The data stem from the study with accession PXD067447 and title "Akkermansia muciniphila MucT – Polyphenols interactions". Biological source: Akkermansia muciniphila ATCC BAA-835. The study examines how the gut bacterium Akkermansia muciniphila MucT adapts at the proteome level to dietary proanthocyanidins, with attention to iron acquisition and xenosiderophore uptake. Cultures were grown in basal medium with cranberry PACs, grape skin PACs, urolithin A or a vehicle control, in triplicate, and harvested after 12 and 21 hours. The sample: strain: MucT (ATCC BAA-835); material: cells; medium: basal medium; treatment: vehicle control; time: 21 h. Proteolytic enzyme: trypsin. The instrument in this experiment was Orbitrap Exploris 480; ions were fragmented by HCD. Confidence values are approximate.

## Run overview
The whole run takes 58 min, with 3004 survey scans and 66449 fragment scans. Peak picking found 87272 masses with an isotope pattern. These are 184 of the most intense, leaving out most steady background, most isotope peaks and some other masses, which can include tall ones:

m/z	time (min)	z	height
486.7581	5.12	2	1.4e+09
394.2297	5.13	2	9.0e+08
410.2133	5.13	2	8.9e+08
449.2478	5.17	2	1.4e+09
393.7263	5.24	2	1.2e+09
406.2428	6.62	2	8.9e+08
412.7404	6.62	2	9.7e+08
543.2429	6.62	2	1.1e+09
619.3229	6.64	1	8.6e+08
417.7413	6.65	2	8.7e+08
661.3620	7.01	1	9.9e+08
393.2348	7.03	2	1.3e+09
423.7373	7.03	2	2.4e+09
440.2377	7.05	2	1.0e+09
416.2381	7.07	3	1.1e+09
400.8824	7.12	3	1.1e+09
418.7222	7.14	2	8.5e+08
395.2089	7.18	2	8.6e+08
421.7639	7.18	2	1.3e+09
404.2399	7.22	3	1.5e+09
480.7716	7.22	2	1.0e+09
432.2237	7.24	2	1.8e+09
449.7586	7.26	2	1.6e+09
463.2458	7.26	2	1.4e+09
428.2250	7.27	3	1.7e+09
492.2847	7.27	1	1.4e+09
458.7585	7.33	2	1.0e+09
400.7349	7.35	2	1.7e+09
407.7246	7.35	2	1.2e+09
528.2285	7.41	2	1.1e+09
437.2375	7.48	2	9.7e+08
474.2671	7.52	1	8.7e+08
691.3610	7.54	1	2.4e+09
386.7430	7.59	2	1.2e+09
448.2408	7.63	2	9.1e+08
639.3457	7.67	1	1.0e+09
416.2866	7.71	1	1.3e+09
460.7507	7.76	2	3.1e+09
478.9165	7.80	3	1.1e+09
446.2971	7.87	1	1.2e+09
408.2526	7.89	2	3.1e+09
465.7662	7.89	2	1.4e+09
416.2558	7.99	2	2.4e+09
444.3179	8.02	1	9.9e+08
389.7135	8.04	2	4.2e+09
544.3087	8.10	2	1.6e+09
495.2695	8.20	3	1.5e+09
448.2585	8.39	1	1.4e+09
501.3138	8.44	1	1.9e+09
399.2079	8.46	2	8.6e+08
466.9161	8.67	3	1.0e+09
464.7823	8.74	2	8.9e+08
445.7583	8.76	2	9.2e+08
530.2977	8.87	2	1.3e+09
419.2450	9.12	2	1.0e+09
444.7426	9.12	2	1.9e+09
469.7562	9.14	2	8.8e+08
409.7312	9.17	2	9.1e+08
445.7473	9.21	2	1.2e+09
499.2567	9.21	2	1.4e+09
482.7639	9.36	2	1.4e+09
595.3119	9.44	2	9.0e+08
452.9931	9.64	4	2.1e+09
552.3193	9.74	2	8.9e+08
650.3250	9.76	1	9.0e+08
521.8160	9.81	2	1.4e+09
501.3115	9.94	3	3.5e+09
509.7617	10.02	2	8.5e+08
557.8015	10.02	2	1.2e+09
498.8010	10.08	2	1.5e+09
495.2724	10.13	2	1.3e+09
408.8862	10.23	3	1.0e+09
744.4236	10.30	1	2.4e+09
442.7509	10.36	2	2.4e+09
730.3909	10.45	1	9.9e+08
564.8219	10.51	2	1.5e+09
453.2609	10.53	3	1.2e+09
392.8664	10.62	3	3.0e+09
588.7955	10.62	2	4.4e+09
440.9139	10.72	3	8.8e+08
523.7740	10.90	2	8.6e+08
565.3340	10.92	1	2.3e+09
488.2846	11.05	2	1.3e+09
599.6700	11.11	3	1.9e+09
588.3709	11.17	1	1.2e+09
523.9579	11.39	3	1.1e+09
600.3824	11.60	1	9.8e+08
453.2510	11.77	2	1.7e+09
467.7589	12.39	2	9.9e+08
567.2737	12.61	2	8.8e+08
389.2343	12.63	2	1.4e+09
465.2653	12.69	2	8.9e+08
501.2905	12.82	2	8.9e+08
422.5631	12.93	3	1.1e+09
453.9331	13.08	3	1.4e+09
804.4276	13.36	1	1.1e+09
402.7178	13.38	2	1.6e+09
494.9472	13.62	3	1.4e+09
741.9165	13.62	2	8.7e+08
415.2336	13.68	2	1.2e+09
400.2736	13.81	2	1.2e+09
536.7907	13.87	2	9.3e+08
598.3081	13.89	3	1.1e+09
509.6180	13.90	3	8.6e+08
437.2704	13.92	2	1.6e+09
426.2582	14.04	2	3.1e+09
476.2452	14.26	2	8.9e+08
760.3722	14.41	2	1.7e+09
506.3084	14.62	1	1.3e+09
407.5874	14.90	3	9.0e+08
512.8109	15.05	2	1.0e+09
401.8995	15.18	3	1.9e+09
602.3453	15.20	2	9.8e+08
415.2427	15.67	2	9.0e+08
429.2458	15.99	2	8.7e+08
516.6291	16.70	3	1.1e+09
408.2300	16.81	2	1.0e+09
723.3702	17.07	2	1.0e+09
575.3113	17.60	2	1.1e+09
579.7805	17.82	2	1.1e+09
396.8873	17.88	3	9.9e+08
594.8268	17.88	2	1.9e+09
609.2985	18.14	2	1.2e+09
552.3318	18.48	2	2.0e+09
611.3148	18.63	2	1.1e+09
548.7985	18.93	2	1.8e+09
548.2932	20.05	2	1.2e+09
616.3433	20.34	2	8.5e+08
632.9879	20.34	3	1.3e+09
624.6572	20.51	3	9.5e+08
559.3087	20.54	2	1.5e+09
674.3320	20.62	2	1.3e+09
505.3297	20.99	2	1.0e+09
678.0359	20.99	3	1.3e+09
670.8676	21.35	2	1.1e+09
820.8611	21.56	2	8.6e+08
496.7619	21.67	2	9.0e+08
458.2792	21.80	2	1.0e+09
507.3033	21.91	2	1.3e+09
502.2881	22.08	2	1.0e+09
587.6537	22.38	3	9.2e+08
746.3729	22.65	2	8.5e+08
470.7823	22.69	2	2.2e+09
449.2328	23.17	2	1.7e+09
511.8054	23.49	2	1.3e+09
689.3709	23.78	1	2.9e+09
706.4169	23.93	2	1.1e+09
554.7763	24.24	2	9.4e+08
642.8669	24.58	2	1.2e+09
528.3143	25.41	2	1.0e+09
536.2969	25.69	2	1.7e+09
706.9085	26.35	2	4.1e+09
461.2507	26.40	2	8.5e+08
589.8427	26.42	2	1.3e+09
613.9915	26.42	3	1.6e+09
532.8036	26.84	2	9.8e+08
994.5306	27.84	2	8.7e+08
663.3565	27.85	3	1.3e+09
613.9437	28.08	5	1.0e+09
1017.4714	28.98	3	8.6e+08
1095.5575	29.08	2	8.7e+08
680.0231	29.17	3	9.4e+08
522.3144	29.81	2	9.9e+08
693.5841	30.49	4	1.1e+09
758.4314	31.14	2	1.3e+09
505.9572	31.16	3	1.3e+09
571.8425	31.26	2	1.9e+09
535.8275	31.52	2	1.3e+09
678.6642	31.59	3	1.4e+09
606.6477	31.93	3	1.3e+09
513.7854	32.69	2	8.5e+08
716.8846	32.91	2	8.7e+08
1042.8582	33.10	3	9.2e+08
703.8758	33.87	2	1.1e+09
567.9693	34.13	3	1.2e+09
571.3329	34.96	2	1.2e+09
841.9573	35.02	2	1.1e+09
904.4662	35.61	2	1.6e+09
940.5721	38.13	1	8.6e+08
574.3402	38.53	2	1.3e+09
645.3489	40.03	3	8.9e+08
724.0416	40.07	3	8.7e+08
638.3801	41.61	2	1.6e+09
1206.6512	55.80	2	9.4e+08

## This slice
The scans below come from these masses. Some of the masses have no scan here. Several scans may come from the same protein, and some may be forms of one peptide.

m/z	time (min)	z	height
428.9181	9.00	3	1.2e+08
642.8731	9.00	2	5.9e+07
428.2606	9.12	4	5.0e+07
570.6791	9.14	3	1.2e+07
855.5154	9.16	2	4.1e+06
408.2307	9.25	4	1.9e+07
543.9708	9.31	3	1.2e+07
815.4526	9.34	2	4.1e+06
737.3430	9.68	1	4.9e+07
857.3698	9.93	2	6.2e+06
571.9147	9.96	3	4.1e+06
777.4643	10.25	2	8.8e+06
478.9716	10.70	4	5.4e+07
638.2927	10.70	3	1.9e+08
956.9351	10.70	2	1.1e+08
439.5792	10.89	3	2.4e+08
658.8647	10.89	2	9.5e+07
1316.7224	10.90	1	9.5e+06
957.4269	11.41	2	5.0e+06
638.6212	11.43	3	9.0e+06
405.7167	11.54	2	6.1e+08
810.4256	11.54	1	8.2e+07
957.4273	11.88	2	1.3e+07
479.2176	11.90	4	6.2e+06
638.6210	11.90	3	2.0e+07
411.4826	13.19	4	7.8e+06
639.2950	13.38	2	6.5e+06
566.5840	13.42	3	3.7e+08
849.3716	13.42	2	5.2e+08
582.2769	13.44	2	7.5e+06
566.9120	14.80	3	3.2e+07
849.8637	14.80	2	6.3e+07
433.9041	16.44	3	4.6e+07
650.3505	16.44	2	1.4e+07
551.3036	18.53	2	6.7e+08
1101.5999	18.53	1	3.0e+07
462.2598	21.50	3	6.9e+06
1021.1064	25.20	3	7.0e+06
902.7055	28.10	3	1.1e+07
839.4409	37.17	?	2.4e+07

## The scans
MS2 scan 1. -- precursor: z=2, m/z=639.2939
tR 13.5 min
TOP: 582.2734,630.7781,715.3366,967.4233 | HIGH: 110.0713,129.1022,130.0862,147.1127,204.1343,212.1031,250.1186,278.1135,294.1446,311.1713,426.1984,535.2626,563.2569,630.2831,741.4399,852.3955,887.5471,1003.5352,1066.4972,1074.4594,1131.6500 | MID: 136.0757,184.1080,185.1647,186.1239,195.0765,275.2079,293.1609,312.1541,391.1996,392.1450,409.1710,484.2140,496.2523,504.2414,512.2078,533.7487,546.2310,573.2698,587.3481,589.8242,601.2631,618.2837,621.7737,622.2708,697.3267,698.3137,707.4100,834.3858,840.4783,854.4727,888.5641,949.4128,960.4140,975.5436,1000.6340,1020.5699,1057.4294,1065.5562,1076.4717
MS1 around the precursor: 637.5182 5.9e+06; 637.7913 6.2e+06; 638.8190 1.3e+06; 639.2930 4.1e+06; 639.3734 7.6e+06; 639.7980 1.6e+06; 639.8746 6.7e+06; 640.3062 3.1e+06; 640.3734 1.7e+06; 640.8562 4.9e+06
Annotated peaks: y1 +K = 147.1127, y2 +G = 204.1343, y6 = 504.2414, y7 +N = 618.2837, y8 +P = 715.3366, y9 +H = 852.3955, y10 +D = 967.4233, y10^2 = 484.2140, y11 +V = 1066.4972, y11^2 = 533.7487, y12^2 +P = 582.2734, b2 +NP = 212.1031, b3 +V = 311.1713, b4 +D = 426.1984, b5 +H = 563.2569, b11 = 1074.4594, y1-18 = 129.1022, y1-17 = 130.0862, y2-18 = 186.1239, y7-17 = 601.2631, y8-18 = 697.3267, y8-17 = 698.3137, y9-18 = 834.3858, y10-18 = 949.4128, y12-18^2 = 573.2698, b2-17 = 195.0765, b3-18 = 293.1609, b3-17 = 294.1446, b4-17 = 409.1710, b5-17 = 546.2310, b11-17 = 1057.4294, a2 = 184.1080, a5 = 535.2626, parent-17^2 = 630.7781, internal PVD = 312.1541, internal PNGGGE = 512.2078, imm(H) = 110.0713
Putative peptide: NPVDHPNGGGEGK - 0.99
Source protein: Large ribosomal subunit protein uL2 (rplB, B2UMT7)

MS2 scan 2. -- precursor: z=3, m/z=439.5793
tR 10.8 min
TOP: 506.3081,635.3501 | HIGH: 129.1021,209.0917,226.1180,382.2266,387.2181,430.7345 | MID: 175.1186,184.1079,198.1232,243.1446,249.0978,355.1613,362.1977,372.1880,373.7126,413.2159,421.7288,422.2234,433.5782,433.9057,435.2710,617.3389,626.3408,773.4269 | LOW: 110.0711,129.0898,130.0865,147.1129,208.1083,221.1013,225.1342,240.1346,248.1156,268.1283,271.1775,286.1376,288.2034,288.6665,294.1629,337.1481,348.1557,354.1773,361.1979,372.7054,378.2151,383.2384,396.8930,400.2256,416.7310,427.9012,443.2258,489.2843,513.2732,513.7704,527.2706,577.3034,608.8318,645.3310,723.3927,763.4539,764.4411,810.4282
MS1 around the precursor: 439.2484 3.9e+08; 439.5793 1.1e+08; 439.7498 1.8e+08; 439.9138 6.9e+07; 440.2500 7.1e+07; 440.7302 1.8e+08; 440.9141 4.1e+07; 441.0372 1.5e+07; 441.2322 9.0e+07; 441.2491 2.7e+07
Annotated peaks: y1 +K = 147.1129, y3 +HV = 383.2384, y5 +WG = 626.3408, y6 +P = 723.3927, y6^2 = 362.1977, y7 +S = 810.4282, y10^3 +HLK = 396.8930, y1-18 = 129.1021, y1-17 = 130.0865, b2-18 = 248.1156, b2-17 = 249.0978, b3-18 = 361.1979, b4-18 = 489.2843, b5-17 = 577.3034, b5-18^2 = 288.6665, b9-18^2 = 527.2706, parent-18^3 = 433.5782, parent-17^3 = 433.9057, imm(H) = 110.0711
Putative peptide: QHLKSPWGHVK - 0.90
Source protein: Large ribosomal subunit protein uL2 (rplB, B2UMT7)
Looks chimeric with: NKEAFIR [z=2] - y1 = 175.1186, b2 = 243.1446, y2 = 288.2034, b3 = 372.1880, y3 = 435.2710, b4 = 443.2258, y4 = 506.3081, y5 = 635.3501

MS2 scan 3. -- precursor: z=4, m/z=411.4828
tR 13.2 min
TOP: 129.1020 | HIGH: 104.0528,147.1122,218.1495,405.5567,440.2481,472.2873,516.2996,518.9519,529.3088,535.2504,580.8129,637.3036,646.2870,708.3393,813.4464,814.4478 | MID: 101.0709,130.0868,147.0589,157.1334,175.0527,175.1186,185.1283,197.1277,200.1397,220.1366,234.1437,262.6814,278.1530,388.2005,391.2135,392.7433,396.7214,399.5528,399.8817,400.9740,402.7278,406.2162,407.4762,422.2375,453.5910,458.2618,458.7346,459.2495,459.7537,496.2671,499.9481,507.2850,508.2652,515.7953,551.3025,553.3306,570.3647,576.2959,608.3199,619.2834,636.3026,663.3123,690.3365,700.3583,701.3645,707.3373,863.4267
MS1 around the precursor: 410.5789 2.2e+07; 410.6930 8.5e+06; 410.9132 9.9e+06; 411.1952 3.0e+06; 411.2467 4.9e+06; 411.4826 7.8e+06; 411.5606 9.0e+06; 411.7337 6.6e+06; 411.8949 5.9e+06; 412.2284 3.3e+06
Annotated peaks: y1 +R = 175.1186, y4 +PTV = 472.2873, y7^2 +GVR = 392.7433, y8^2 +M = 458.2618, y9^2 +W = 551.3025, y11^3 +TR = 453.5910, b8^2 = 458.7346, b9^2 +V = 508.2652, b10^3 +R = 391.2135, a2 = 101.0709, imm(M) = 104.0528
Putative peptide: AGRTRWMGVRPTVR - 0.90
Source protein: Large ribosomal subunit protein uL2 (rplB, B2UMT7)

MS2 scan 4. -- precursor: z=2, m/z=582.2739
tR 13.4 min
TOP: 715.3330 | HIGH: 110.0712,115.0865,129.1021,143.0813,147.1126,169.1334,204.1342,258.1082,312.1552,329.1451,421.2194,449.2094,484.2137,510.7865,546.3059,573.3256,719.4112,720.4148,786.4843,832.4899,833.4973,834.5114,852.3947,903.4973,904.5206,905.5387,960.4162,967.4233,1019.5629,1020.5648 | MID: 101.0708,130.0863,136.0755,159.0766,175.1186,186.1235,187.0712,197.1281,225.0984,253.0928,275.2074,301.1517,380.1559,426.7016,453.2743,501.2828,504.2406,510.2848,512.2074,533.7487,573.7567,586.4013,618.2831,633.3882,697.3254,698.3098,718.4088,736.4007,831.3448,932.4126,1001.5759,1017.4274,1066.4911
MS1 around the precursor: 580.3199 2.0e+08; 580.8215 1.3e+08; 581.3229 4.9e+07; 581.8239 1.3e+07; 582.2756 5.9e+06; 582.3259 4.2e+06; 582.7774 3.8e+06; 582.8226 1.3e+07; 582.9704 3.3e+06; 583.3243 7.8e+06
Against scan 1, the neutral mass is about 114.04 Da lighter. The peaks in common include that scan's y6, y7, y8, y9, y10, y10^2, y11 and y11^2. Shifted by that mass: that scan's b3 to 197.1281 (b2 here), b4 to 312.1552 (b3 here), b5 to 449.2094 (b4 here), b11 to 960.4162 (b10 here).
Annotated peaks: y1 +K = 147.1126, y2 +G = 204.1342, y6 = 504.2406, y7 +N = 618.2831, y8 +P = 715.3330, y9 +H = 852.3947, y9^2 = 426.7016, y10 +D = 967.4233, y10^2 = 484.2137, y11 +V = 1066.4911, y11^2 = 533.7487, b2 +PV = 197.1281, b3 +D = 312.1552, b4 +H = 449.2094, b10 = 960.4162, y1-18 = 129.1021, y1-17 = 130.0863, y2-18 = 186.1235, y8-18 = 697.3254, y8-17 = 698.3098, a2 = 169.1334, a4 = 421.2194, parent-17^2 = 573.7567, internal PNGGGE = 512.2074, imm(H) = 110.0712
Putative peptide: PVDHPNGGGEGK - 0.99
Source protein: Large ribosomal subunit protein uL2 (rplB, B2UMT7)

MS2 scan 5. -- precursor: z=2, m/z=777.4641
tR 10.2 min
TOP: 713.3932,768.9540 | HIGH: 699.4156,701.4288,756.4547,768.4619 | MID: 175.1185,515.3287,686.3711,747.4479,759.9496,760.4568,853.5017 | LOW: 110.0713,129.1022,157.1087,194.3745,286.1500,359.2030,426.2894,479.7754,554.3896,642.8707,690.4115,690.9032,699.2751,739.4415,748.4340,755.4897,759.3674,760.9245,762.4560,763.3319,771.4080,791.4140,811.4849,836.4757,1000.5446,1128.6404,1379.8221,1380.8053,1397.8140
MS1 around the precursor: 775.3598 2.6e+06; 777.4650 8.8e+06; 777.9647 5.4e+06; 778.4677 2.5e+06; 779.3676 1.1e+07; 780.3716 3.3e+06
Annotated peaks: y1 +R = 175.1185, y4 +IVQ = 515.3287, y6 +SV = 701.4288, y9 +PSD = 1000.5446, y10 +K = 1128.6404, y11^2 +R = 642.8707, y12 +L = 1397.8140, y12^2 = 699.4156, b3 +RLR = 426.2894, b4 +K = 554.3896, b7 +PSD = 853.5017, b12 = 1379.8221, b12^2 = 690.4115, y1-18 = 157.1087, y2-17 = 286.1500, y12-17 = 1380.8053, y12-17^2 = 690.9032, b7-17 = 836.4757, parent-18^2 = 768.4619, parent-17^2 = 768.9540
Putative peptide: RLRKPSDSVIVQR - 0.99
Source protein: Large ribosomal subunit protein uL2 (rplB, B2UMT7)

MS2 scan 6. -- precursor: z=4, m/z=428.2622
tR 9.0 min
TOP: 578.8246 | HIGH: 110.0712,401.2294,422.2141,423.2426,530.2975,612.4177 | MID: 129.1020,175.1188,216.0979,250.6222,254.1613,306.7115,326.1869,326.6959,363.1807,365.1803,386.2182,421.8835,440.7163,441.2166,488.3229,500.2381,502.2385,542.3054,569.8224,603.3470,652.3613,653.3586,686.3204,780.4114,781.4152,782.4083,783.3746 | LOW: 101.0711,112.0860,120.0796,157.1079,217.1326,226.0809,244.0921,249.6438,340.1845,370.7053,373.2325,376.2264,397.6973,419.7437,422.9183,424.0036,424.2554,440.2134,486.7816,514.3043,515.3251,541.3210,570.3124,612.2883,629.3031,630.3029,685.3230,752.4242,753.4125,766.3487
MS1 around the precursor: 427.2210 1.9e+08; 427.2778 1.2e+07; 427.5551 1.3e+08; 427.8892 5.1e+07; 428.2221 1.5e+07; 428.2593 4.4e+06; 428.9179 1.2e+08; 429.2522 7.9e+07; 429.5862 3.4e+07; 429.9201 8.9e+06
Annotated peaks: y1 +R = 175.1188, y8^2 = 486.7816, y9^2 +S = 530.2975, y10^2 +P = 578.8246, y10^3 = 386.2182, y1-18 = 157.1079, y4-17 = 541.3210, y10-18^2 = 569.8224, y10-17^2 = 570.3124, parent-17^4 = 424.0036, imm(Q) = 101.0711, imm(R-17) = 112.0860, parent-17^4 M+1 = 424.2554
Putative peptide: RLRKPSDSVIVQRR - 0.90
Source protein: Large ribosomal subunit protein uL2 (rplB, B2UMT7)
Looks chimeric with: RPFPPGQHGMR [z=3] - b2 = 254.1613, y3 = 363.1807, b3 = 401.2294, y4 = 500.2381, y6 = 685.3230, b7 = 780.4114

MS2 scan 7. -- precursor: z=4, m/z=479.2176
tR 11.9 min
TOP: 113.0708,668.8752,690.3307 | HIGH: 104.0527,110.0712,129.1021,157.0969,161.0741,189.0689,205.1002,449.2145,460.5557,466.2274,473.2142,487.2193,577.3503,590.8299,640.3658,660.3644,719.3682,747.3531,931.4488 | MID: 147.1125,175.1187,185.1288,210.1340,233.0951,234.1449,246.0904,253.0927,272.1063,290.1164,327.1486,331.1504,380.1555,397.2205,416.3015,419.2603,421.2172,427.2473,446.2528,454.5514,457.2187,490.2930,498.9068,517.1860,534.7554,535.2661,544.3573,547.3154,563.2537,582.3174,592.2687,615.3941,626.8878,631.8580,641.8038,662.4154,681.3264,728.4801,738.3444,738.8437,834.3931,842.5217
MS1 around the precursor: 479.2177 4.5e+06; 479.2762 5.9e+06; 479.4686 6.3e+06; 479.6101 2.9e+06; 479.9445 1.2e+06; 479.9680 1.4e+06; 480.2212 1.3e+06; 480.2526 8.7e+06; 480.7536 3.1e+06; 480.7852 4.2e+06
Annotated peaks: y1 +K = 147.1125, y2 +S = 234.1449, y4 +GK = 419.2603, y4^2 = 210.1340, y8 = 719.3682, y9 +N(+0.98) = 834.3931, y10 +P = 931.4488, y10^2 = 466.2274, y11^2 +H = 534.7554, y12^2 +D = 592.2687, y13^2 +V = 641.8038, y14^2 +P = 690.3307, y14^3 = 460.5557, y15^2 +N = 747.3531, b2 +GM = 189.0689, b3 +T = 290.1164, y1-18 = 129.1021, y10-18^2 = 457.2187, y14-18^2 = 681.3264, y15-18^2 = 738.3444, y15-17^2 = 738.8437, b3-18 = 272.1063, b5-18 = 517.1860, a2 = 161.0741, internal MT-28 = 205.1002, internal MT = 233.0951, internal MN = 246.0904, internal DH = 253.0927, internal PVDH = 449.2145, imm(M) = 104.0527, imm(H) = 110.0712
Putative peptide: GMTMNPVDHPN(+0.98)GGGEGKSK - 0.98
Source protein: Large ribosomal subunit protein uL2 (rplB, B2UMT7)

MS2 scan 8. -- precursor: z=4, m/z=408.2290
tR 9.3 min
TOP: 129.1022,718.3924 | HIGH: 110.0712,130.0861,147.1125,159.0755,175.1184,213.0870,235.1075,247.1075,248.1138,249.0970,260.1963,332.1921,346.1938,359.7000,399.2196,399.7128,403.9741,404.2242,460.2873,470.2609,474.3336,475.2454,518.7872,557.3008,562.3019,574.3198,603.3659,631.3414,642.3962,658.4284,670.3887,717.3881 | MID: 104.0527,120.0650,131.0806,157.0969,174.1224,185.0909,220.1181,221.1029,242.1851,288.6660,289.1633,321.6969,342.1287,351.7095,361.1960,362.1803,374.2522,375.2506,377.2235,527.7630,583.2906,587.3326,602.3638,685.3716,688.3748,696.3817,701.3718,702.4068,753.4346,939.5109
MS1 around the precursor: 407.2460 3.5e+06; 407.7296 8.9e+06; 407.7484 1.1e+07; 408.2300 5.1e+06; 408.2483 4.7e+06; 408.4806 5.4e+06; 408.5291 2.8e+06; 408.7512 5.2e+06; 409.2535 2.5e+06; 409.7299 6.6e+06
Relative to scan 2, this peptide measures about 313.17 Da heavier. The peaks in common include scan 2's y1. Shifted by that mass, divided by the ion's charge: that scan's y5 to 939.5109 (y8 here), y6^2 to 518.7872 (y9^2 here).
Annotated peaks: y1 +K = 147.1125, y3 +GQ = 332.1921, y4 +K = 460.2873, y7 +GHV = 753.4346, y7^2 = 377.2235, y8 +W = 939.5109, y8^2 = 470.2609, y9^2 +P = 518.7872, y10^2 +S = 562.3019, b6^2 = 346.1938, y1-18 = 129.1022, y1-17 = 130.0861, b2-18 = 248.1138, b2-17 = 249.0970, b3-18 = 361.1960, b3-17 = 362.1803, b5-18^2 = 288.6660, b9-17^2 = 527.7630, parent-17^4 = 403.9741, imm(H) = 110.0712, parent-17^4 M+1 = 404.2242
Putative peptide: QHLKSPWGHVKGQK - 0.99
Source protein: Large ribosomal subunit protein uL2 (rplB, B2UMT7)

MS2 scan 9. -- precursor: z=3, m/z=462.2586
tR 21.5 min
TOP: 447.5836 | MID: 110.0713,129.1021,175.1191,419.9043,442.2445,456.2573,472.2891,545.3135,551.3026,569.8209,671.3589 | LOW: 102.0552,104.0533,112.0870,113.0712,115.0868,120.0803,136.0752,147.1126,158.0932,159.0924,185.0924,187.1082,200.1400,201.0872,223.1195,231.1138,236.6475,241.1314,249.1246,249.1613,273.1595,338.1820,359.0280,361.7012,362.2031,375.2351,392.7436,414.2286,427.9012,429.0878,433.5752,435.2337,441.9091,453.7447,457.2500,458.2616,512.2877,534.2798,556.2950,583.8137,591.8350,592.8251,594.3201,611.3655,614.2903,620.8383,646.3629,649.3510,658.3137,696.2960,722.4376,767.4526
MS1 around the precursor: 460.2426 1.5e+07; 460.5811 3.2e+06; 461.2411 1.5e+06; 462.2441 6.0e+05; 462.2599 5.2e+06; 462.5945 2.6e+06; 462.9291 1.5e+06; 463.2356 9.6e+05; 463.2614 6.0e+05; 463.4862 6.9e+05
Against scan 3, this peptide measures about 258.15 Da lighter. The peaks in common include that scan's y1, y4, y7^2, y8^2 and y9^2.
Annotated peaks: y1 +R = 175.1191, y3 +TV = 375.2351, y4 +P = 472.2891, y4^2 = 236.6475, y7^2 +GVR = 392.7436, y8^2 +M = 458.2616, y9^2 +W = 551.3026, y10^3 +R = 419.9043, b5 = 658.3137, b7^2 +VR = 457.2500, b9^2 +PT = 556.2950, y1-17 = 158.0932, y5-17 = 611.3655, y7-17 = 767.4526, y10-17^2 = 620.8383, parent-18^3 = 456.2573, imm(M) = 104.0533, imm(R-17) = 112.0870, imm(W) = 159.0924
Putative peptide: (+26.02)-TRWMGVRPTVR - 0.70
Source protein: Large ribosomal subunit protein uL2 (rplB, B2UMT7), if the peptide is right

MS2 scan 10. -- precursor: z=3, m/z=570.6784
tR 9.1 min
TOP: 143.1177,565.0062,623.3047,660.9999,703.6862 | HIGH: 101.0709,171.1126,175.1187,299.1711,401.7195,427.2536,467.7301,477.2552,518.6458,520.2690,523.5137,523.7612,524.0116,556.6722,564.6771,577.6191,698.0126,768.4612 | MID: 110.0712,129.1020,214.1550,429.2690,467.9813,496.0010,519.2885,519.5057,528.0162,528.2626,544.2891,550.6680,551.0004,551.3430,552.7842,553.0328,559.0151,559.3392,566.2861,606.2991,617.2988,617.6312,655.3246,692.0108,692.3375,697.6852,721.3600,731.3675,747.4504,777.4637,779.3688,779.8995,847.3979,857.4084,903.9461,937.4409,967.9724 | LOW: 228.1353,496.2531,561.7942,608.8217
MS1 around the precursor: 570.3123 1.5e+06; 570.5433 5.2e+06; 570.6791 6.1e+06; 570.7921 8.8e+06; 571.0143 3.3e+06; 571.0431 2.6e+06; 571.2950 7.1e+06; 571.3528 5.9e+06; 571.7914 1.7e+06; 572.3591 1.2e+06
Against scan 5, the neutral mass is about 156.10 Da heavier. The peaks in common include scan 5's y1. Moved by the same mass, divided by the ion's charge: that scan's b12^2 to 768.4612 (b13^2 here), y12^2 to 777.4637 (y13^2 here).
Annotated peaks: y1 +R = 175.1187, y7^2 = 429.2690, y13^2 = 777.4637, y13^3 = 518.6458, b7^2 = 427.2536, b13^2 = 768.4612, parent-18^3 = 564.6771, parent-17^3 = 565.0062, imm(Q) = 101.0709
Putative peptide: RLRKPSDSVIVQRR - 0.60
Source protein: Large ribosomal subunit protein uL2 (rplB, B2UMT7), if the peptide is right
Looks chimeric with: AVQLHGDEGRETVRPDESKR [z=4] - b2 = 171.1126, b3 = 299.1711, y4 = 519.2885, b7 = 721.3600, y6 = 731.3675

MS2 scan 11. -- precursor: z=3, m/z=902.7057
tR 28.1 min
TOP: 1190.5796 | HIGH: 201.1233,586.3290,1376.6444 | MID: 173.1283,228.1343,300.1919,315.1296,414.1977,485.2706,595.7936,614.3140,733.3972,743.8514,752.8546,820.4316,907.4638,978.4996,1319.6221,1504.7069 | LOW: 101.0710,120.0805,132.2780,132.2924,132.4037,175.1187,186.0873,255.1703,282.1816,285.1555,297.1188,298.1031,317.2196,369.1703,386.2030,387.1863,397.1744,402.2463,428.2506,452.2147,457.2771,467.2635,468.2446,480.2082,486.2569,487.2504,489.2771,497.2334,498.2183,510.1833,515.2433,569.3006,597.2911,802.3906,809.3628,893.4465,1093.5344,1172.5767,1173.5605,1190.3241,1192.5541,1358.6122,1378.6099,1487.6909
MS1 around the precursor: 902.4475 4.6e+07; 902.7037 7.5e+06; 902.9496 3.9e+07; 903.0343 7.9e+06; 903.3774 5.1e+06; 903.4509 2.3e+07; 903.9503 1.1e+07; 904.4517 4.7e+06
Annotated peaks: y15^2 = 809.3628, imm(Q) = 101.0710, imm(F) = 120.0805
Putative peptide: FNEDCYCTIGQVGNTQHMNEMSGK - 0.60
Source protein: Large ribosomal subunit protein uL2 (rplB, B2UMT7), if the peptide is right
Looks chimeric with: SLVQGEPDASSFPSGGLR [z=2] - y1 = 175.1187, b2 = 201.1233, b3 = 300.1919, y4 = 402.2463, b4 = 428.2506, b5 = 485.2706, y5 = 489.2771, y6 = 586.3290, b6 = 614.3140, y7 = 733.3972, y8 = 820.4316, y9 = 907.4638, y10 = 978.4996, y11 = 1093.5344, y12 = 1190.5796, y13 = 1319.6221, y14 = 1376.6444, y15 = 1504.7069

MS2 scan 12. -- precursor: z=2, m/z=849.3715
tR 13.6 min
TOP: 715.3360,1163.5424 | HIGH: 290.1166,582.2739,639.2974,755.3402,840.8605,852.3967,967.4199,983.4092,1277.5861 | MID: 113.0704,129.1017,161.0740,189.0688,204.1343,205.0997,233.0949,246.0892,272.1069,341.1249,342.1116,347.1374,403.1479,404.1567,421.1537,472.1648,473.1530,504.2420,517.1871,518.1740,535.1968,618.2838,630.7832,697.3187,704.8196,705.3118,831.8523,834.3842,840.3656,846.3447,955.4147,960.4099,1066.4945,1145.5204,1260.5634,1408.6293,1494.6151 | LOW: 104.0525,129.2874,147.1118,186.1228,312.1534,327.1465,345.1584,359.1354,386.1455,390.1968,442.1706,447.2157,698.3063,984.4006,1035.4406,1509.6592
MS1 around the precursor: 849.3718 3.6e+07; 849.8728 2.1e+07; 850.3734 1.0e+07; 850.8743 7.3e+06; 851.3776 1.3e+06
Compared with scan 1, the neutral mass is about 420.16 Da heavier. Recurring here: scan 1's y2, y6, y7, y8, y9, y10, y11 and y12^2. Shifted by that mass: scan 1's b4 to 846.3447 (b8 here), b5 to 983.4092 (b9 here), b11 to 1494.6151 (b15 here).
Annotated peaks: y1 +K = 147.1118, y2 +G = 204.1343, y4 +GE = 390.1968, y5 +G = 447.2157, y6 +G = 504.2420, y7 +N = 618.2838, y8 +P = 715.3360, y9 +H = 852.3967, y10 +D = 967.4199, y11 +V = 1066.4945, y12 +P = 1163.5424, y12^2 = 582.2739, y13 +N = 1277.5861, y13^2 = 639.2974, y14 +M = 1408.6293, y14^2 = 704.8196, y15 +T = 1509.6592, y15^2 = 755.3402, b2 +GM = 189.0688, b3 +T = 290.1166, b4 +M = 421.1537, b5 +N = 535.1968, b8 +PVD = 846.3447, b9 +H = 983.4092, b15 = 1494.6151, y1-18 = 129.1017, y2-18 = 186.1228, y8-18 = 697.3187, y8-17 = 698.3063, y9-18 = 834.3842, y12-18 = 1145.5204, y13-17 = 1260.5634, y13-17^2 = 630.7832, b3-18 = 272.1069, b4-18 = 403.1479, b5-18 = 517.1871, b5-17 = 518.1740, a2 = 161.0740, a9 = 955.4147, parent-18^2 = 840.3656, parent-17^2 = 840.8605, internal MT-28 = 205.0997, internal MT = 233.0949, internal MN = 246.0892, internal PVD = 312.1534, internal TMN = 347.1374, imm(M) = 104.0525
Putative peptide: GMTMNPVDHPNGGGEGK - 0.99
Source protein: Large ribosomal subunit protein uL2 (rplB, B2UMT7)

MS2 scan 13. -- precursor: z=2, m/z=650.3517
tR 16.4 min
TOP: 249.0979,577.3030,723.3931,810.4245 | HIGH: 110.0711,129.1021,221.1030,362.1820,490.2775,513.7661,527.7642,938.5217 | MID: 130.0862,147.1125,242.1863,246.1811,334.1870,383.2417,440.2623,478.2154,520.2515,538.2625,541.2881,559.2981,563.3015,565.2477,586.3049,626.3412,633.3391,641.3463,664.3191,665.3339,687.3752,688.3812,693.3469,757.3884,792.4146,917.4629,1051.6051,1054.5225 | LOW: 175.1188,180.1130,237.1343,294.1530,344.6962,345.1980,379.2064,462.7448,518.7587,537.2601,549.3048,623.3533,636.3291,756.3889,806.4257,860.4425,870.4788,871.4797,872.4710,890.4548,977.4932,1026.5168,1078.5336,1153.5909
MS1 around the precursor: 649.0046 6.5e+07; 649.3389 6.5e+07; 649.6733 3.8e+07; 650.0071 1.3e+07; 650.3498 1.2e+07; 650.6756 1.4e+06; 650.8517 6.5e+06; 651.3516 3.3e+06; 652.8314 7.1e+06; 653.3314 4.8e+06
Relative to scan 2, this peptide measures about 17.03 Da lighter. Recurring here: that scan's y1, y3, y5, y6 and y7.
Annotated peaks: y1 +K = 147.1125, y2 +V = 246.1811, y3 +H = 383.2417, y4 +G = 440.2623, y5 +W = 626.3412, y6 +P = 723.3931, y7 +S = 810.4245, y8 +K = 938.5217, y9 +L = 1051.6051, b2 +(-17.03)-QH = 249.0979, b3 +L = 362.1820, b4 +K = 490.2775, b7 +SPW = 860.4425, b8 +G = 917.4629, b9 +H = 1054.5225, b9^2 = 527.7642, b10 +V = 1153.5909, y1-18 = 129.1021, y1-17 = 130.0862, y7-18 = 792.4146, b5-18 = 559.2981, b9-18^2 = 518.7587, a2 = 221.1030, a3 = 334.1870, parent-18^2 = 641.3463, internal HV = 237.1343, internal LK = 242.1863, imm(H) = 110.0711
Putative peptide: (-17.03)-QHLKSPWGHVK - 0.99
Source protein: Large ribosomal subunit protein uL2 (rplB, B2UMT7)

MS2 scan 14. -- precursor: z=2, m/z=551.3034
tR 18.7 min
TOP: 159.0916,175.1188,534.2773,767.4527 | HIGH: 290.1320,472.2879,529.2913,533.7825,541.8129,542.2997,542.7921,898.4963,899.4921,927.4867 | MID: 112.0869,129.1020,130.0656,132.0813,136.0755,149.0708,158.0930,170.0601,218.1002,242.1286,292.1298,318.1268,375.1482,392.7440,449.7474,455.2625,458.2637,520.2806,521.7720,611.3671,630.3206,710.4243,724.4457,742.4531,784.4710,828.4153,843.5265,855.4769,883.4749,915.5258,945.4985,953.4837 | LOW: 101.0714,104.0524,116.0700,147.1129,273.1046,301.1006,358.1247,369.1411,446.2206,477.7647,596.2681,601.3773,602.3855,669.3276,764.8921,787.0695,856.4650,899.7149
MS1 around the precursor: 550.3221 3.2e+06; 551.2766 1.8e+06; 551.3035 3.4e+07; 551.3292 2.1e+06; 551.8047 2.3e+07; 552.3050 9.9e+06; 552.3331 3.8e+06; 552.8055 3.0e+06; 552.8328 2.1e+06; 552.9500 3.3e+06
Compared with scan 3, the neutral mass is about 541.31 Da lighter. Recurring here: scan 3's y1, y4, y7^2 and y8^2.
Annotated peaks: y1 +R = 175.1188, y4 +PTV = 472.2879, y7 +GVR = 784.4710, y7^2 = 392.7440, y8 +M = 915.5258, y8^2 = 458.2637, b2 +WM = 318.1268, b3 +G = 375.1482, b5 +VR = 630.3206, b7 +PT = 828.4153, b8 +V = 927.4867, y1-17 = 158.0930, y4-17 = 455.2625, y5-17 = 611.3671, y6-17 = 710.4243, y7-17 = 767.4527, y8-17 = 898.4963, y8-17^2 = 449.7474, a2 = 290.1320, a8 = 899.4921, parent-18^2 = 542.2997, parent-17^2 = 542.7921, imm(M) = 104.0524, imm(R-17) = 112.0869, imm(W) = 159.0916
Putative peptide: WMGVRPTVR - 0.99
Source protein: Large ribosomal subunit protein uL2 (rplB, B2UMT7)

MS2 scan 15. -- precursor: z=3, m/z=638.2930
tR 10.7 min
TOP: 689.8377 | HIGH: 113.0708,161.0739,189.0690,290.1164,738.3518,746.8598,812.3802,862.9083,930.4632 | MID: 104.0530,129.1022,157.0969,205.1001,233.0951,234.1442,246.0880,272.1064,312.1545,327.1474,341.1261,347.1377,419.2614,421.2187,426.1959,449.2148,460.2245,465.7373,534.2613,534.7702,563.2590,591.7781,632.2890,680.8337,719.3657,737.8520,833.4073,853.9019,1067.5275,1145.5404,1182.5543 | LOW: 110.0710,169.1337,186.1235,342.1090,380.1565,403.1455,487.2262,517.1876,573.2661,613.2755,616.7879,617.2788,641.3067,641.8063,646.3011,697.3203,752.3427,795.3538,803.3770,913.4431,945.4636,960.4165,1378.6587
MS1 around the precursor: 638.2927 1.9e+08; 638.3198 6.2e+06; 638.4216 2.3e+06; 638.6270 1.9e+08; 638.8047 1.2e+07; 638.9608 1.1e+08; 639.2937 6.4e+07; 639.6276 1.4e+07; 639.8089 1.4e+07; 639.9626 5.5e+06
Compared with scan 7, the neutral mass is about 0.98 Da lighter. Shared peaks include that scan's b2, b3, y2, y4 and y8. Moved by the same mass, divided by the ion's charge: that scan's y9 to 833.4073, y10 to 930.4632, y10^2 to 465.7373, y11^2 to 534.2613, y12^2 to 591.7781.
Annotated peaks: y2 +SK = 234.1442, y4 +GK = 419.2614, y8 = 719.3657, y9 +N = 833.4073, y10 +P = 930.4632, y10^2 = 465.7373, y11 +H = 1067.5275, y11^2 = 534.2613, y12 +D = 1182.5543, y12^2 = 591.7781, y13^2 +V = 641.3067, y14 +P = 1378.6587, y14^2 = 689.8377, y15^2 +N = 746.8598, y16^2 +M = 812.3802, y17^2 +T = 862.9083, b2 +GM = 189.0690, b3 +T = 290.1164, y1-18 = 129.1022, y10-17 = 913.4431, y14-18^2 = 680.8337, y15-18^2 = 737.8520, y15-17^2 = 738.3518, y16-18^2 = 803.3770, y17-18^2 = 853.9019, b3-18 = 272.1064, b4-18 = 403.1455, b5-18 = 517.1876, a2 = 161.0739, parent-18^3 = 632.2890, internal GK = 186.1235, internal MT-28 = 205.1001, internal MT = 233.0951, internal MN = 246.0880, internal PVD = 312.1545, internal TMN = 347.1377, internal NPVD = 426.1959, internal PVDH = 449.2148, imm(M) = 104.0530, imm(H) = 110.0710, y13^2 M+1 = 641.8063
Putative peptide: GMTMNPVDHPNGGGEGKSK - 0.99
Source protein: Large ribosomal subunit protein uL2 (rplB, B2UMT7)

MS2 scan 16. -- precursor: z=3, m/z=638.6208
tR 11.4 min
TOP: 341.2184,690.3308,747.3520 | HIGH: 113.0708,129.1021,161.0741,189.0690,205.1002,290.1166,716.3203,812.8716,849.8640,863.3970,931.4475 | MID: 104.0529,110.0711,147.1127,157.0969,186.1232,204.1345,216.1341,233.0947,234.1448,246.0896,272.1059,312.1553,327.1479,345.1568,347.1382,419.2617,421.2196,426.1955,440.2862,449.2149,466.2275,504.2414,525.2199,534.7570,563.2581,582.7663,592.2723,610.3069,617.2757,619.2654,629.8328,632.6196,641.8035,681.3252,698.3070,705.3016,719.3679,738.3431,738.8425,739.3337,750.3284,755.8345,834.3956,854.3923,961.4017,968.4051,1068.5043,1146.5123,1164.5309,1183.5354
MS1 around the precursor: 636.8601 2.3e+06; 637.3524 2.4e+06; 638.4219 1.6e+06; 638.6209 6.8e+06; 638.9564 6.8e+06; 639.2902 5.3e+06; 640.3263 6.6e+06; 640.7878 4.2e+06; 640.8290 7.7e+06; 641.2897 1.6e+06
The same neutral mass as scan 7, at another charge and at about the same time. Recurring here: scan 7's y9, y10, y10^2, y11^2, y12^2, y13^2, y14^2 and y15^2.
Annotated peaks: y1 +K = 147.1127, y2 +S = 234.1448, y4 +GK = 419.2617, y8 = 719.3679, y9 +N(+0.98) = 834.3956, y10 +P = 931.4475, y10^2 = 466.2275, y11 +H = 1068.5043, y11^2 = 534.7570, y12 +D = 1183.5354, y12^2 = 592.2723, y13^2 +V = 641.8035, y14^2 +P = 690.3308, y15^2 +N = 747.3520, y16^2 +M = 812.8716, y17^2 +T = 863.3970, b2 +GM = 189.0690, b3 +T = 290.1166, y1-18 = 129.1021, y2-18 = 216.1341, y14-18^2 = 681.3252, y15-18^2 = 738.3431, y15-17^2 = 738.8425, y17-18^2 = 854.3923, b3-18 = 272.1059, a2 = 161.0741, parent-18^3 = 632.6196, internal GK = 186.1232, internal MT-28 = 205.1002, internal MT = 233.0947, internal MN = 246.0896, internal PVD = 312.1553, internal TMN = 347.1382, internal NPVD = 426.1955, internal PVDH = 449.2149, imm(M) = 104.0529, imm(H) = 110.0711
Putative peptide: GMTMNPVDHPN(+0.98)GGGEGKSK - 0.99
Source protein: Large ribosomal subunit protein uL2 (rplB, B2UMT7)

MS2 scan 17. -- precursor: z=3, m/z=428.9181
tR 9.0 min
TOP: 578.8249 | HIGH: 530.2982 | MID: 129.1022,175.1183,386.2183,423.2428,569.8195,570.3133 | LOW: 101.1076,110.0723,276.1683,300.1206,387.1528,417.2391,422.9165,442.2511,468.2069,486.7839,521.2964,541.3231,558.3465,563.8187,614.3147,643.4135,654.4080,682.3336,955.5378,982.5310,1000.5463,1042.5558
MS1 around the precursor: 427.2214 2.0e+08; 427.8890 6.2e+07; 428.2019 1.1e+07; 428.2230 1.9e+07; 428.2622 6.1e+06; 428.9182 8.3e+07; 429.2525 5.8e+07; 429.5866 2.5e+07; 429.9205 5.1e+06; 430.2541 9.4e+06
Compared with scan 6, the neutral mass is about 425.29 Da lighter. Shared peaks include that scan's y1, y8^2, y9^2, y10^2 and y10^3.
Annotated peaks: y1 +R = 175.1183, y4 +VQR = 558.3465, y8^2 = 486.7839, y9^2 +S = 530.2982, y10^2 +P = 578.8249, y10^3 = 386.2183, b6 = 614.3147, y3-17 = 442.2511, y4-17 = 541.3231, y5-17 = 654.4080, y8-17 = 955.5378, y9-17 = 1042.5558, y9-18^2 = 521.2964, y10-18^2 = 569.8195, y10-17^2 = 570.3133, a1 = 101.1076, parent-18^3 = 422.9165, parent-17^3 = 423.2428, internal PSD = 300.1206, internal PSDS = 387.1528
Putative peptide: KPSDSVIVQRR - 0.99
Source protein: Large ribosomal subunit protein uL2 (rplB, B2UMT7)

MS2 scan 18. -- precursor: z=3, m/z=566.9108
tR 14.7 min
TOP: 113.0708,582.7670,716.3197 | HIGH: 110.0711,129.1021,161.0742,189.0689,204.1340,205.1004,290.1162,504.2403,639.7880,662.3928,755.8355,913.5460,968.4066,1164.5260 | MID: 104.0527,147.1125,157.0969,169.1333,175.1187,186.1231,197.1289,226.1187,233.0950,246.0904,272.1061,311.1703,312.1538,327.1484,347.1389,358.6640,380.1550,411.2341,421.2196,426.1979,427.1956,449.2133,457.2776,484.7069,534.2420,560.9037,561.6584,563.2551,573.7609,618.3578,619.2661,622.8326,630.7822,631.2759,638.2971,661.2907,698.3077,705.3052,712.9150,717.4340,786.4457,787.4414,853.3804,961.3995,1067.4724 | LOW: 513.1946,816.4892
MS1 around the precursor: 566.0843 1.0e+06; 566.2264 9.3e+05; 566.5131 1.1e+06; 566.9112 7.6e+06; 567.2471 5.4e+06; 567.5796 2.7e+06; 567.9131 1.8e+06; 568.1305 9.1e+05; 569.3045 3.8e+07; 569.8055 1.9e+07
Compared with scan 12, this peptide measures about 0.98 Da heavier. Shared peaks include scan 12's b2, b3, y1, y2 and y6. Moved by the same mass: that scan's y7 to 619.2661, y8 to 716.3197, y9 to 853.3804, y10 to 968.4066, y11 to 1067.4724.
Annotated peaks: y1 +K = 147.1125, y2 +G = 204.1340, y6 = 504.2403, y7 +N(+0.98) = 619.2661, y8 +P = 716.3197, y8^2 = 358.6640, y9 +H = 853.3804, y9^2 = 427.1956, y10 +D = 968.4066, y10^2 = 484.7069, y11 +V = 1067.4724, y11^2 = 534.2420, y12 +P = 1164.5260, y12^2 = 582.7670, y13^2 +N = 639.7880, y14^2 +M = 705.3052, y15^2 +T = 755.8355, b2 +GM = 189.0689, b3 +T = 290.1162, y1-18 = 129.1021, y2-18 = 186.1231, y8-18 = 698.3077, y12-18^2 = 573.7609, y13-18^2 = 630.7822, y13-17^2 = 631.2759, b3-18 = 272.1061, a2 = 161.0742, parent-18^3 = 560.9037, internal PV-28 = 169.1333, internal PV = 197.1289, internal MT-28 = 205.1004, internal MT = 233.0950, internal MN = 246.0904, internal NPV = 311.1703, internal PVD = 312.1538, internal TMN = 347.1389, internal NPVD = 426.1979, internal PVDH = 449.2133, internal PN(+0.98)GGGE = 513.1946, internal PVDHPN(+0.98) = 661.2907, imm(M) = 104.0527, imm(H) = 110.0711
Putative peptide: GMTMNPVDHPN(+0.98)GGGEGK - 0.99
Source protein: Large ribosomal subunit protein uL2 (rplB, B2UMT7)

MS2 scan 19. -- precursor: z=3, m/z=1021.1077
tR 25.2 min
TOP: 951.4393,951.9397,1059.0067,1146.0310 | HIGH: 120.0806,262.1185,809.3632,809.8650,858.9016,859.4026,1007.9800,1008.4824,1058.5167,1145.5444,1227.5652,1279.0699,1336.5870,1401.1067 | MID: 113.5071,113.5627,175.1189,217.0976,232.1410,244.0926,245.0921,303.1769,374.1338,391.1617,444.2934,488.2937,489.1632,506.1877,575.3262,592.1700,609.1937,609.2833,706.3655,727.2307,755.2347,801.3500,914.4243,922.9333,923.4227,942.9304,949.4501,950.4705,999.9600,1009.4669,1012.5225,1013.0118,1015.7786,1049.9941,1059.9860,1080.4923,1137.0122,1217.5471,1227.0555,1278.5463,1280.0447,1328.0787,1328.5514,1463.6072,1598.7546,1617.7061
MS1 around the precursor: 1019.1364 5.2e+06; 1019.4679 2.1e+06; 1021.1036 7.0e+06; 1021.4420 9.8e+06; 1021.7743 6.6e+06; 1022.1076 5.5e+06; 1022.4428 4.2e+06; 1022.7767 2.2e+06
Annotated peaks: y1 +R = 175.1189, y2 +G = 232.1410, y3 +A = 303.1769, y5 +GK = 488.2937, y6 +S = 575.3262, y7 +M = 706.3655, y9 +NE = 949.4501, y10 +M = 1080.4923, y11 +H = 1217.5471, y11^2 = 609.2833, y15 = 1617.7061, y15^2 = 809.3632, y16^2 +V = 858.9016, y17^2 +Q = 922.9333, y18^2 +G = 951.4393, y19^2 +I = 1007.9800, y22^2 +YC(+71.04)T = 1227.0555, b2 +FN = 262.1185, b3 +E = 391.1617, b4 +D = 506.1877, b5 +C = 609.1937, y17-17^2 = 914.4243, y18-17^2 = 942.9304, y20-17^2 = 1049.9941, y21-17^2 = 1137.0122, b2-17 = 245.0921, b3-17 = 374.1338, b4-17 = 489.1632, b5-17 = 592.1700, b6-17 = 755.2347, internal NE = 244.0926, imm(F) = 120.0806, y15^2 M+1 = 809.8650, y16^2 M+1 = 859.4026, y18^2 M+1 = 951.9397, y19^2 M+1 = 1008.4824
Putative peptide: FNEDCYC(+71.04)TIGQVGNTQHMNEMSGKAGR - 0.75
Source protein: Large ribosomal subunit protein uL2 (rplB, B2UMT7), if the peptide is right

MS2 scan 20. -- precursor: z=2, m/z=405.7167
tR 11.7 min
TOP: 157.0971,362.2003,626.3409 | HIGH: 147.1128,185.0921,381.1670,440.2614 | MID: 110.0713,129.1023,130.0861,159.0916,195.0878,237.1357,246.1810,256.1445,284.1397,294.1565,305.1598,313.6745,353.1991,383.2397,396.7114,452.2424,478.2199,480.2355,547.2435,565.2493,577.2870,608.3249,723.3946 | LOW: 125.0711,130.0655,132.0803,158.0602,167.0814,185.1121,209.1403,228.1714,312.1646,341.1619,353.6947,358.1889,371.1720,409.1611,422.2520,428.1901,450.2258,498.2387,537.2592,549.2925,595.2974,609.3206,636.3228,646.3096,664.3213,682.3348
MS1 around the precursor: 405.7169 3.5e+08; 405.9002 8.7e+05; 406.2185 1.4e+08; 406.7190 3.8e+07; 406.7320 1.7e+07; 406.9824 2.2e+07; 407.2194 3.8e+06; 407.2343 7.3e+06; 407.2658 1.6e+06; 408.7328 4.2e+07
Compared with scan 2, this peptide measures about 506.30 Da lighter. Recurring here: scan 2's y1, y3, y5, y6 and y6^2.
Annotated peaks: y1 +K = 147.1128, y2 +V = 246.1810, y3 +H = 383.2397, y4 +G = 440.2614, y5 +W = 626.3409, y5^2 = 313.6745, y6 +P = 723.3946, y6^2 = 362.2003, b2 +SP = 185.0921, b3 +W = 371.1720, b4 +G = 428.1901, b5 +H = 565.2493, b6 +V = 664.3213, y1-18 = 129.1023, y1-17 = 130.0861, y2-18 = 228.1714, y4-18 = 422.2520, y5-17 = 609.3206, y5-17^2 = 305.1598, b2-18 = 167.0814, b5-18 = 547.2435, b6-18 = 646.3096, a2 = 157.0971, a5 = 537.2592, a6 = 636.3228, parent-18^2 = 396.7114, internal GH = 195.0878, internal HV-28 = 209.1403, internal HV = 237.1357, internal PW-28 = 256.1445, internal PW = 284.1397, internal GHV = 294.1565, internal PWG = 341.1619, internal WGH = 381.1670, internal PWGH = 478.2199, internal WGHV = 480.2355, internal PWGHV = 577.2870, imm(H) = 110.0713, imm(W) = 159.0916
Putative peptide: SPWGHVK - 0.99
Source protein: Large ribosomal subunit protein uL2 (rplB, B2UMT7)

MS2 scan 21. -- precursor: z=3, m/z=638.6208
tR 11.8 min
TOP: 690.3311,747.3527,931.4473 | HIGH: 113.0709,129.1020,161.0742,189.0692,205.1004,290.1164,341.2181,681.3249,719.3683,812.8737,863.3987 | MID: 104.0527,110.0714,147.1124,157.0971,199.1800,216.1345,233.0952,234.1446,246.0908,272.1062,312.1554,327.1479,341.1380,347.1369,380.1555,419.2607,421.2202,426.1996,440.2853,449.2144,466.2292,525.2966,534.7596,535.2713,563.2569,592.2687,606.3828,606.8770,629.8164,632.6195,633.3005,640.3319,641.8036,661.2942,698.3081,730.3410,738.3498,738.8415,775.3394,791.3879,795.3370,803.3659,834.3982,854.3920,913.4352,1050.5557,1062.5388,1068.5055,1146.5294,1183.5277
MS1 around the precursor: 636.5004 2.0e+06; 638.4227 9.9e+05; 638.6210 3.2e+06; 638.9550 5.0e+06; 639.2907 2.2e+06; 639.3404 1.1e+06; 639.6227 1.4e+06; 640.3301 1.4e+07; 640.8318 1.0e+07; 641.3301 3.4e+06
Same precursor as scan 16 and at about the same time. Shared peaks include scan 16's y11^2, y12, y12^2, y13^2, y14^2, y15^2, y16^2 and y17^2.
Annotated peaks: y1 +K = 147.1124, y2 +S = 234.1446, y4 +GK = 419.2607, y8 = 719.3683, y9 +N(+0.98) = 834.3982, y10 +P = 931.4473, y10^2 = 466.2292, y11 +H = 1068.5055, y11^2 = 534.7596, y12 +D = 1183.5277, y12^2 = 592.2687, y13^2 +V = 641.8036, y14^2 +P = 690.3311, y15^2 +N = 747.3527, y16^2 +M = 812.8737, y17^2 +T = 863.3987, b2 +GM = 189.0692, b3 +T = 290.1164, y1-18 = 129.1020, y2-18 = 216.1345, y10-18 = 913.4352, y14-18^2 = 681.3249, y15-18^2 = 738.3498, y15-17^2 = 738.8415, y17-18^2 = 854.3920, b3-18 = 272.1062, a2 = 161.0742, parent-18^3 = 632.6195, internal MT-28 = 205.1004, internal MT = 233.0952, internal MN = 246.0908, internal PVD = 312.1554, internal TMN = 347.1369, internal NPVD = 426.1996, internal PVDH = 449.2144, internal PVDHPN(+0.98) = 661.2942, imm(M) = 104.0527, imm(H) = 110.0714
Putative peptide: GMTMNPVDHPN(+0.98)GGGEGKSK - 0.99
Source protein: Large ribosomal subunit protein uL2 (rplB, B2UMT7)

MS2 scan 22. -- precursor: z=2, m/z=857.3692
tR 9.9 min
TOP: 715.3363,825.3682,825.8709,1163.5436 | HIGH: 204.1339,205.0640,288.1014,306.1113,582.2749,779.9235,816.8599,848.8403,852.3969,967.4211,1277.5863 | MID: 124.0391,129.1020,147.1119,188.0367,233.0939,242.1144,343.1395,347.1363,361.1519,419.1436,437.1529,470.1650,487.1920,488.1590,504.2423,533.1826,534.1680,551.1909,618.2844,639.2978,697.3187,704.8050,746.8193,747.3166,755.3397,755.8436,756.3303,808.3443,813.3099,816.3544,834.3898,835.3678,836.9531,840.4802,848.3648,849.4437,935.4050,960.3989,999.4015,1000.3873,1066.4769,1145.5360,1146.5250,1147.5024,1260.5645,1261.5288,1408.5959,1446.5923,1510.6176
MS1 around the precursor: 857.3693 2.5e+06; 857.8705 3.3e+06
Relative to scan 12, this peptide measures about 16.00 Da heavier. The peaks in common include scan 12's y8, y9, y10, y12, y12^2, y13, y13^2 and y15^2. Moved by the same mass: scan 12's b2 to 205.0640, b3 to 306.1113, b4 to 437.1529, b5 to 551.1909, b9 to 999.4015.
Annotated peaks: y1 +K = 147.1119, y2 +G = 204.1339, y6 = 504.2423, y7 +N = 618.2844, y8 +P = 715.3363, y9 +H = 852.3969, y10 +D = 967.4211, y12 +PV = 1163.5436, y12^2 = 582.2749, y13 +N = 1277.5863, y13^2 = 639.2978, y15^2 +TM = 755.3397, b2 +GM(+15.99) = 205.0640, b3 +T = 306.1113, b4 +M = 437.1529, b5 +N = 551.1909, b7 +PV = 747.3166, b9 +DH = 999.4015, y1-18 = 129.1020, y9-18 = 834.3898, y9-17 = 835.3678, y12-18 = 1145.5360, y12-17 = 1146.5250, y13-17 = 1260.5645, b3-64 = 242.1144, b3-18 = 288.1014, b4-18 = 419.1436, b5-18 = 533.1826, b5-17 = 534.1680, b9-64 = 935.4050, parent-64^2 = 825.3682, parent-18^2 = 848.3648, internal TM = 233.0939, internal TMN = 347.1363, y15^2 M+1 = 755.8436, parent-64^2 M+1 = 825.8709
Putative peptide: GM(+15.99)TMNPVDHPNGGGEGK - 0.99
Source protein: Large ribosomal subunit protein uL2 (rplB, B2UMT7)

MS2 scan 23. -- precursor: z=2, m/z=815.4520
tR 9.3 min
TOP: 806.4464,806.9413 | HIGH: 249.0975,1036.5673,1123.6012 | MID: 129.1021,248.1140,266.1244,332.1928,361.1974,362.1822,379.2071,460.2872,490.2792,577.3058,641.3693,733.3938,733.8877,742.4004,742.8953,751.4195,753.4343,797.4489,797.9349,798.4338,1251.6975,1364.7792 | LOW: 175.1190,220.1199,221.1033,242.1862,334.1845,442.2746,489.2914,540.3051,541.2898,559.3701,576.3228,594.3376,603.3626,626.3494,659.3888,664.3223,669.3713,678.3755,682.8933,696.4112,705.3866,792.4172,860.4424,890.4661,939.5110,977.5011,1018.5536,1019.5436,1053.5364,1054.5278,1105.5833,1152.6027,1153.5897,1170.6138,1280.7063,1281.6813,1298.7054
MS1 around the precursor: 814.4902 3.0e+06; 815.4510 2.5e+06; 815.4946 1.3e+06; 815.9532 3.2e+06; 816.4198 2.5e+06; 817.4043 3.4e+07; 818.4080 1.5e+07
The same neutral mass as scan 8, at another charge and at about the same time. Recurring here: that scan's y3, y4, y7 and y8.
Annotated peaks: y3 +GQK = 332.1928, y4 +K = 460.2872, y6 +HV = 696.4112, y7 +G = 753.4343, y8 +W = 939.5110, y9 +P = 1036.5673, y10 +S = 1123.6012, y11 +K = 1251.6975, y11^2 = 626.3494, y12 +L = 1364.7792, y12^2 = 682.8933, y13^2 +H = 751.4195, b2 +QH = 266.1244, b3 +L = 379.2071, b5 +KS = 594.3376, b10 = 1170.6138, b11 +K = 1298.7054, b12^2 +G = 678.3755, b13^2 +Q = 742.4004, y1-18 = 129.1021, y4-18 = 442.2746, y9-17 = 1019.5436, y10-18 = 1105.5833, b2-18 = 248.1140, b2-17 = 249.0975, b3-18 = 361.1974, b3-17 = 362.1822, b4-18 = 489.2914, b4-17 = 490.2792, b5-18 = 576.3228, b5-17 = 577.3058, b7-17 = 860.4424, b9-18 = 1053.5364, b9-17 = 1054.5278, b10-18 = 1152.6027, b10-17 = 1153.5897, b11-18 = 1280.7063, b11-17 = 1281.6813, b12-18^2 = 669.3713, b13-18^2 = 733.3938, b13-17^2 = 733.8877, parent-18^2 = 806.4464, parent-17^2 = 806.9413, internal LK = 242.1862, internal PWGHVK = 705.3866, b13^2 M+1 = 742.8953
Putative peptide: QHLKSPWGHVKGQK - 0.99
Source protein: Large ribosomal subunit protein uL2 (rplB, B2UMT7)

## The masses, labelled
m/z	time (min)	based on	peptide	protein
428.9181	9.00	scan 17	KPSDSVIVQRR	rplB
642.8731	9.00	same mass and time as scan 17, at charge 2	KPSDSVIVQRR	rplB
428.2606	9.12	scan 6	RLRKPSDSVIVQRR	rplB
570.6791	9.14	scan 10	RLRKPSDSVIVQRR (uncertain)	rplB, if the peptide is right
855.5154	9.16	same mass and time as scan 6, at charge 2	RLRKPSDSVIVQRR	rplB
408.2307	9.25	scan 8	QHLKSPWGHVKGQK	rplB
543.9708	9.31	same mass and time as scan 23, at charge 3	QHLKSPWGHVKGQK	rplB
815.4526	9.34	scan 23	QHLKSPWGHVKGQK	rplB
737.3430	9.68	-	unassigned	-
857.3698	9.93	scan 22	GM(+15.99)TMNPVDHPNGGGEGK	rplB
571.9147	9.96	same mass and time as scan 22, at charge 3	GM(+15.99)TMNPVDHPNGGGEGK	rplB
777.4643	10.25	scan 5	RLRKPSDSVIVQR	rplB
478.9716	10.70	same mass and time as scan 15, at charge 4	GMTMNPVDHPNGGGEGKSK	rplB
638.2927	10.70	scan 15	GMTMNPVDHPNGGGEGKSK	rplB
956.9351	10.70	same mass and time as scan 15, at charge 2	GMTMNPVDHPNGGGEGKSK	rplB
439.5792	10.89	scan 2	QHLKSPWGHVK	rplB
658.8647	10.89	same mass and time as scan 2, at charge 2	QHLKSPWGHVK	rplB
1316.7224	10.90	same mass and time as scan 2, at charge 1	QHLKSPWGHVK	rplB
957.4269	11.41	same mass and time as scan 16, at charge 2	GMTMNPVDHPN(+0.98)GGGEGKSK	rplB
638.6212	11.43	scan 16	GMTMNPVDHPN(+0.98)GGGEGKSK	rplB
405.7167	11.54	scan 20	SPWGHVK	rplB
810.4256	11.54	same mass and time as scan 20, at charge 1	SPWGHVK	rplB
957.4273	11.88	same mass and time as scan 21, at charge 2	GMTMNPVDHPN(+0.98)GGGEGKSK	rplB
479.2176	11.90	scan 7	GMTMNPVDHPN(+0.98)GGGEGKSK	rplB
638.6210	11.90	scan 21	GMTMNPVDHPN(+0.98)GGGEGKSK	rplB
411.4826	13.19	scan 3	AGRTRWMGVRPTVR	rplB
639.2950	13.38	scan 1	NPVDHPNGGGEGK	rplB
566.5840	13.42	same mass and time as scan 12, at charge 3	GMTMNPVDHPNGGGEGK	rplB
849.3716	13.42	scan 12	GMTMNPVDHPNGGGEGK	rplB
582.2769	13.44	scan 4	PVDHPNGGGEGK	rplB
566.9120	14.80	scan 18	GMTMNPVDHPN(+0.98)GGGEGK	rplB
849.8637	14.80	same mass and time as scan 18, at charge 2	GMTMNPVDHPN(+0.98)GGGEGK	rplB
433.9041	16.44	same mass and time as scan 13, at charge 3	(-17.03)-QHLKSPWGHVK	rplB
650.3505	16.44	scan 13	(-17.03)-QHLKSPWGHVK	rplB
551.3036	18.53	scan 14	WMGVRPTVR	rplB
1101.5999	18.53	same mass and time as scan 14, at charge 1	WMGVRPTVR	rplB
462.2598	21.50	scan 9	(+26.02)-TRWMGVRPTVR (uncertain)	rplB, if the peptide is right
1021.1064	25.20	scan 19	FNEDCYC(+71.04)TIGQVGNTQHMNEMSGKAGR (uncertain)	rplB, if the peptide is right
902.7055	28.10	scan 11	FNEDCYCTIGQVGNTQHMNEMSGK (uncertain)	rplB, if the peptide is right
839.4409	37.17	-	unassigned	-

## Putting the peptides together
- Scans 1, 2, 3, 4, 5, 6, 7, 8, 12, 13, 14, 15, 16, 17, 18, 20, 21, 22 and 23: 12 peptides of Large ribosomal subunit protein uL2 (rplB, B2UMT7). These scans cover residues 208-240, 246-259 and 262-275 of its 278 residues. Scans 9, 10, 11 and 19 may belong here too.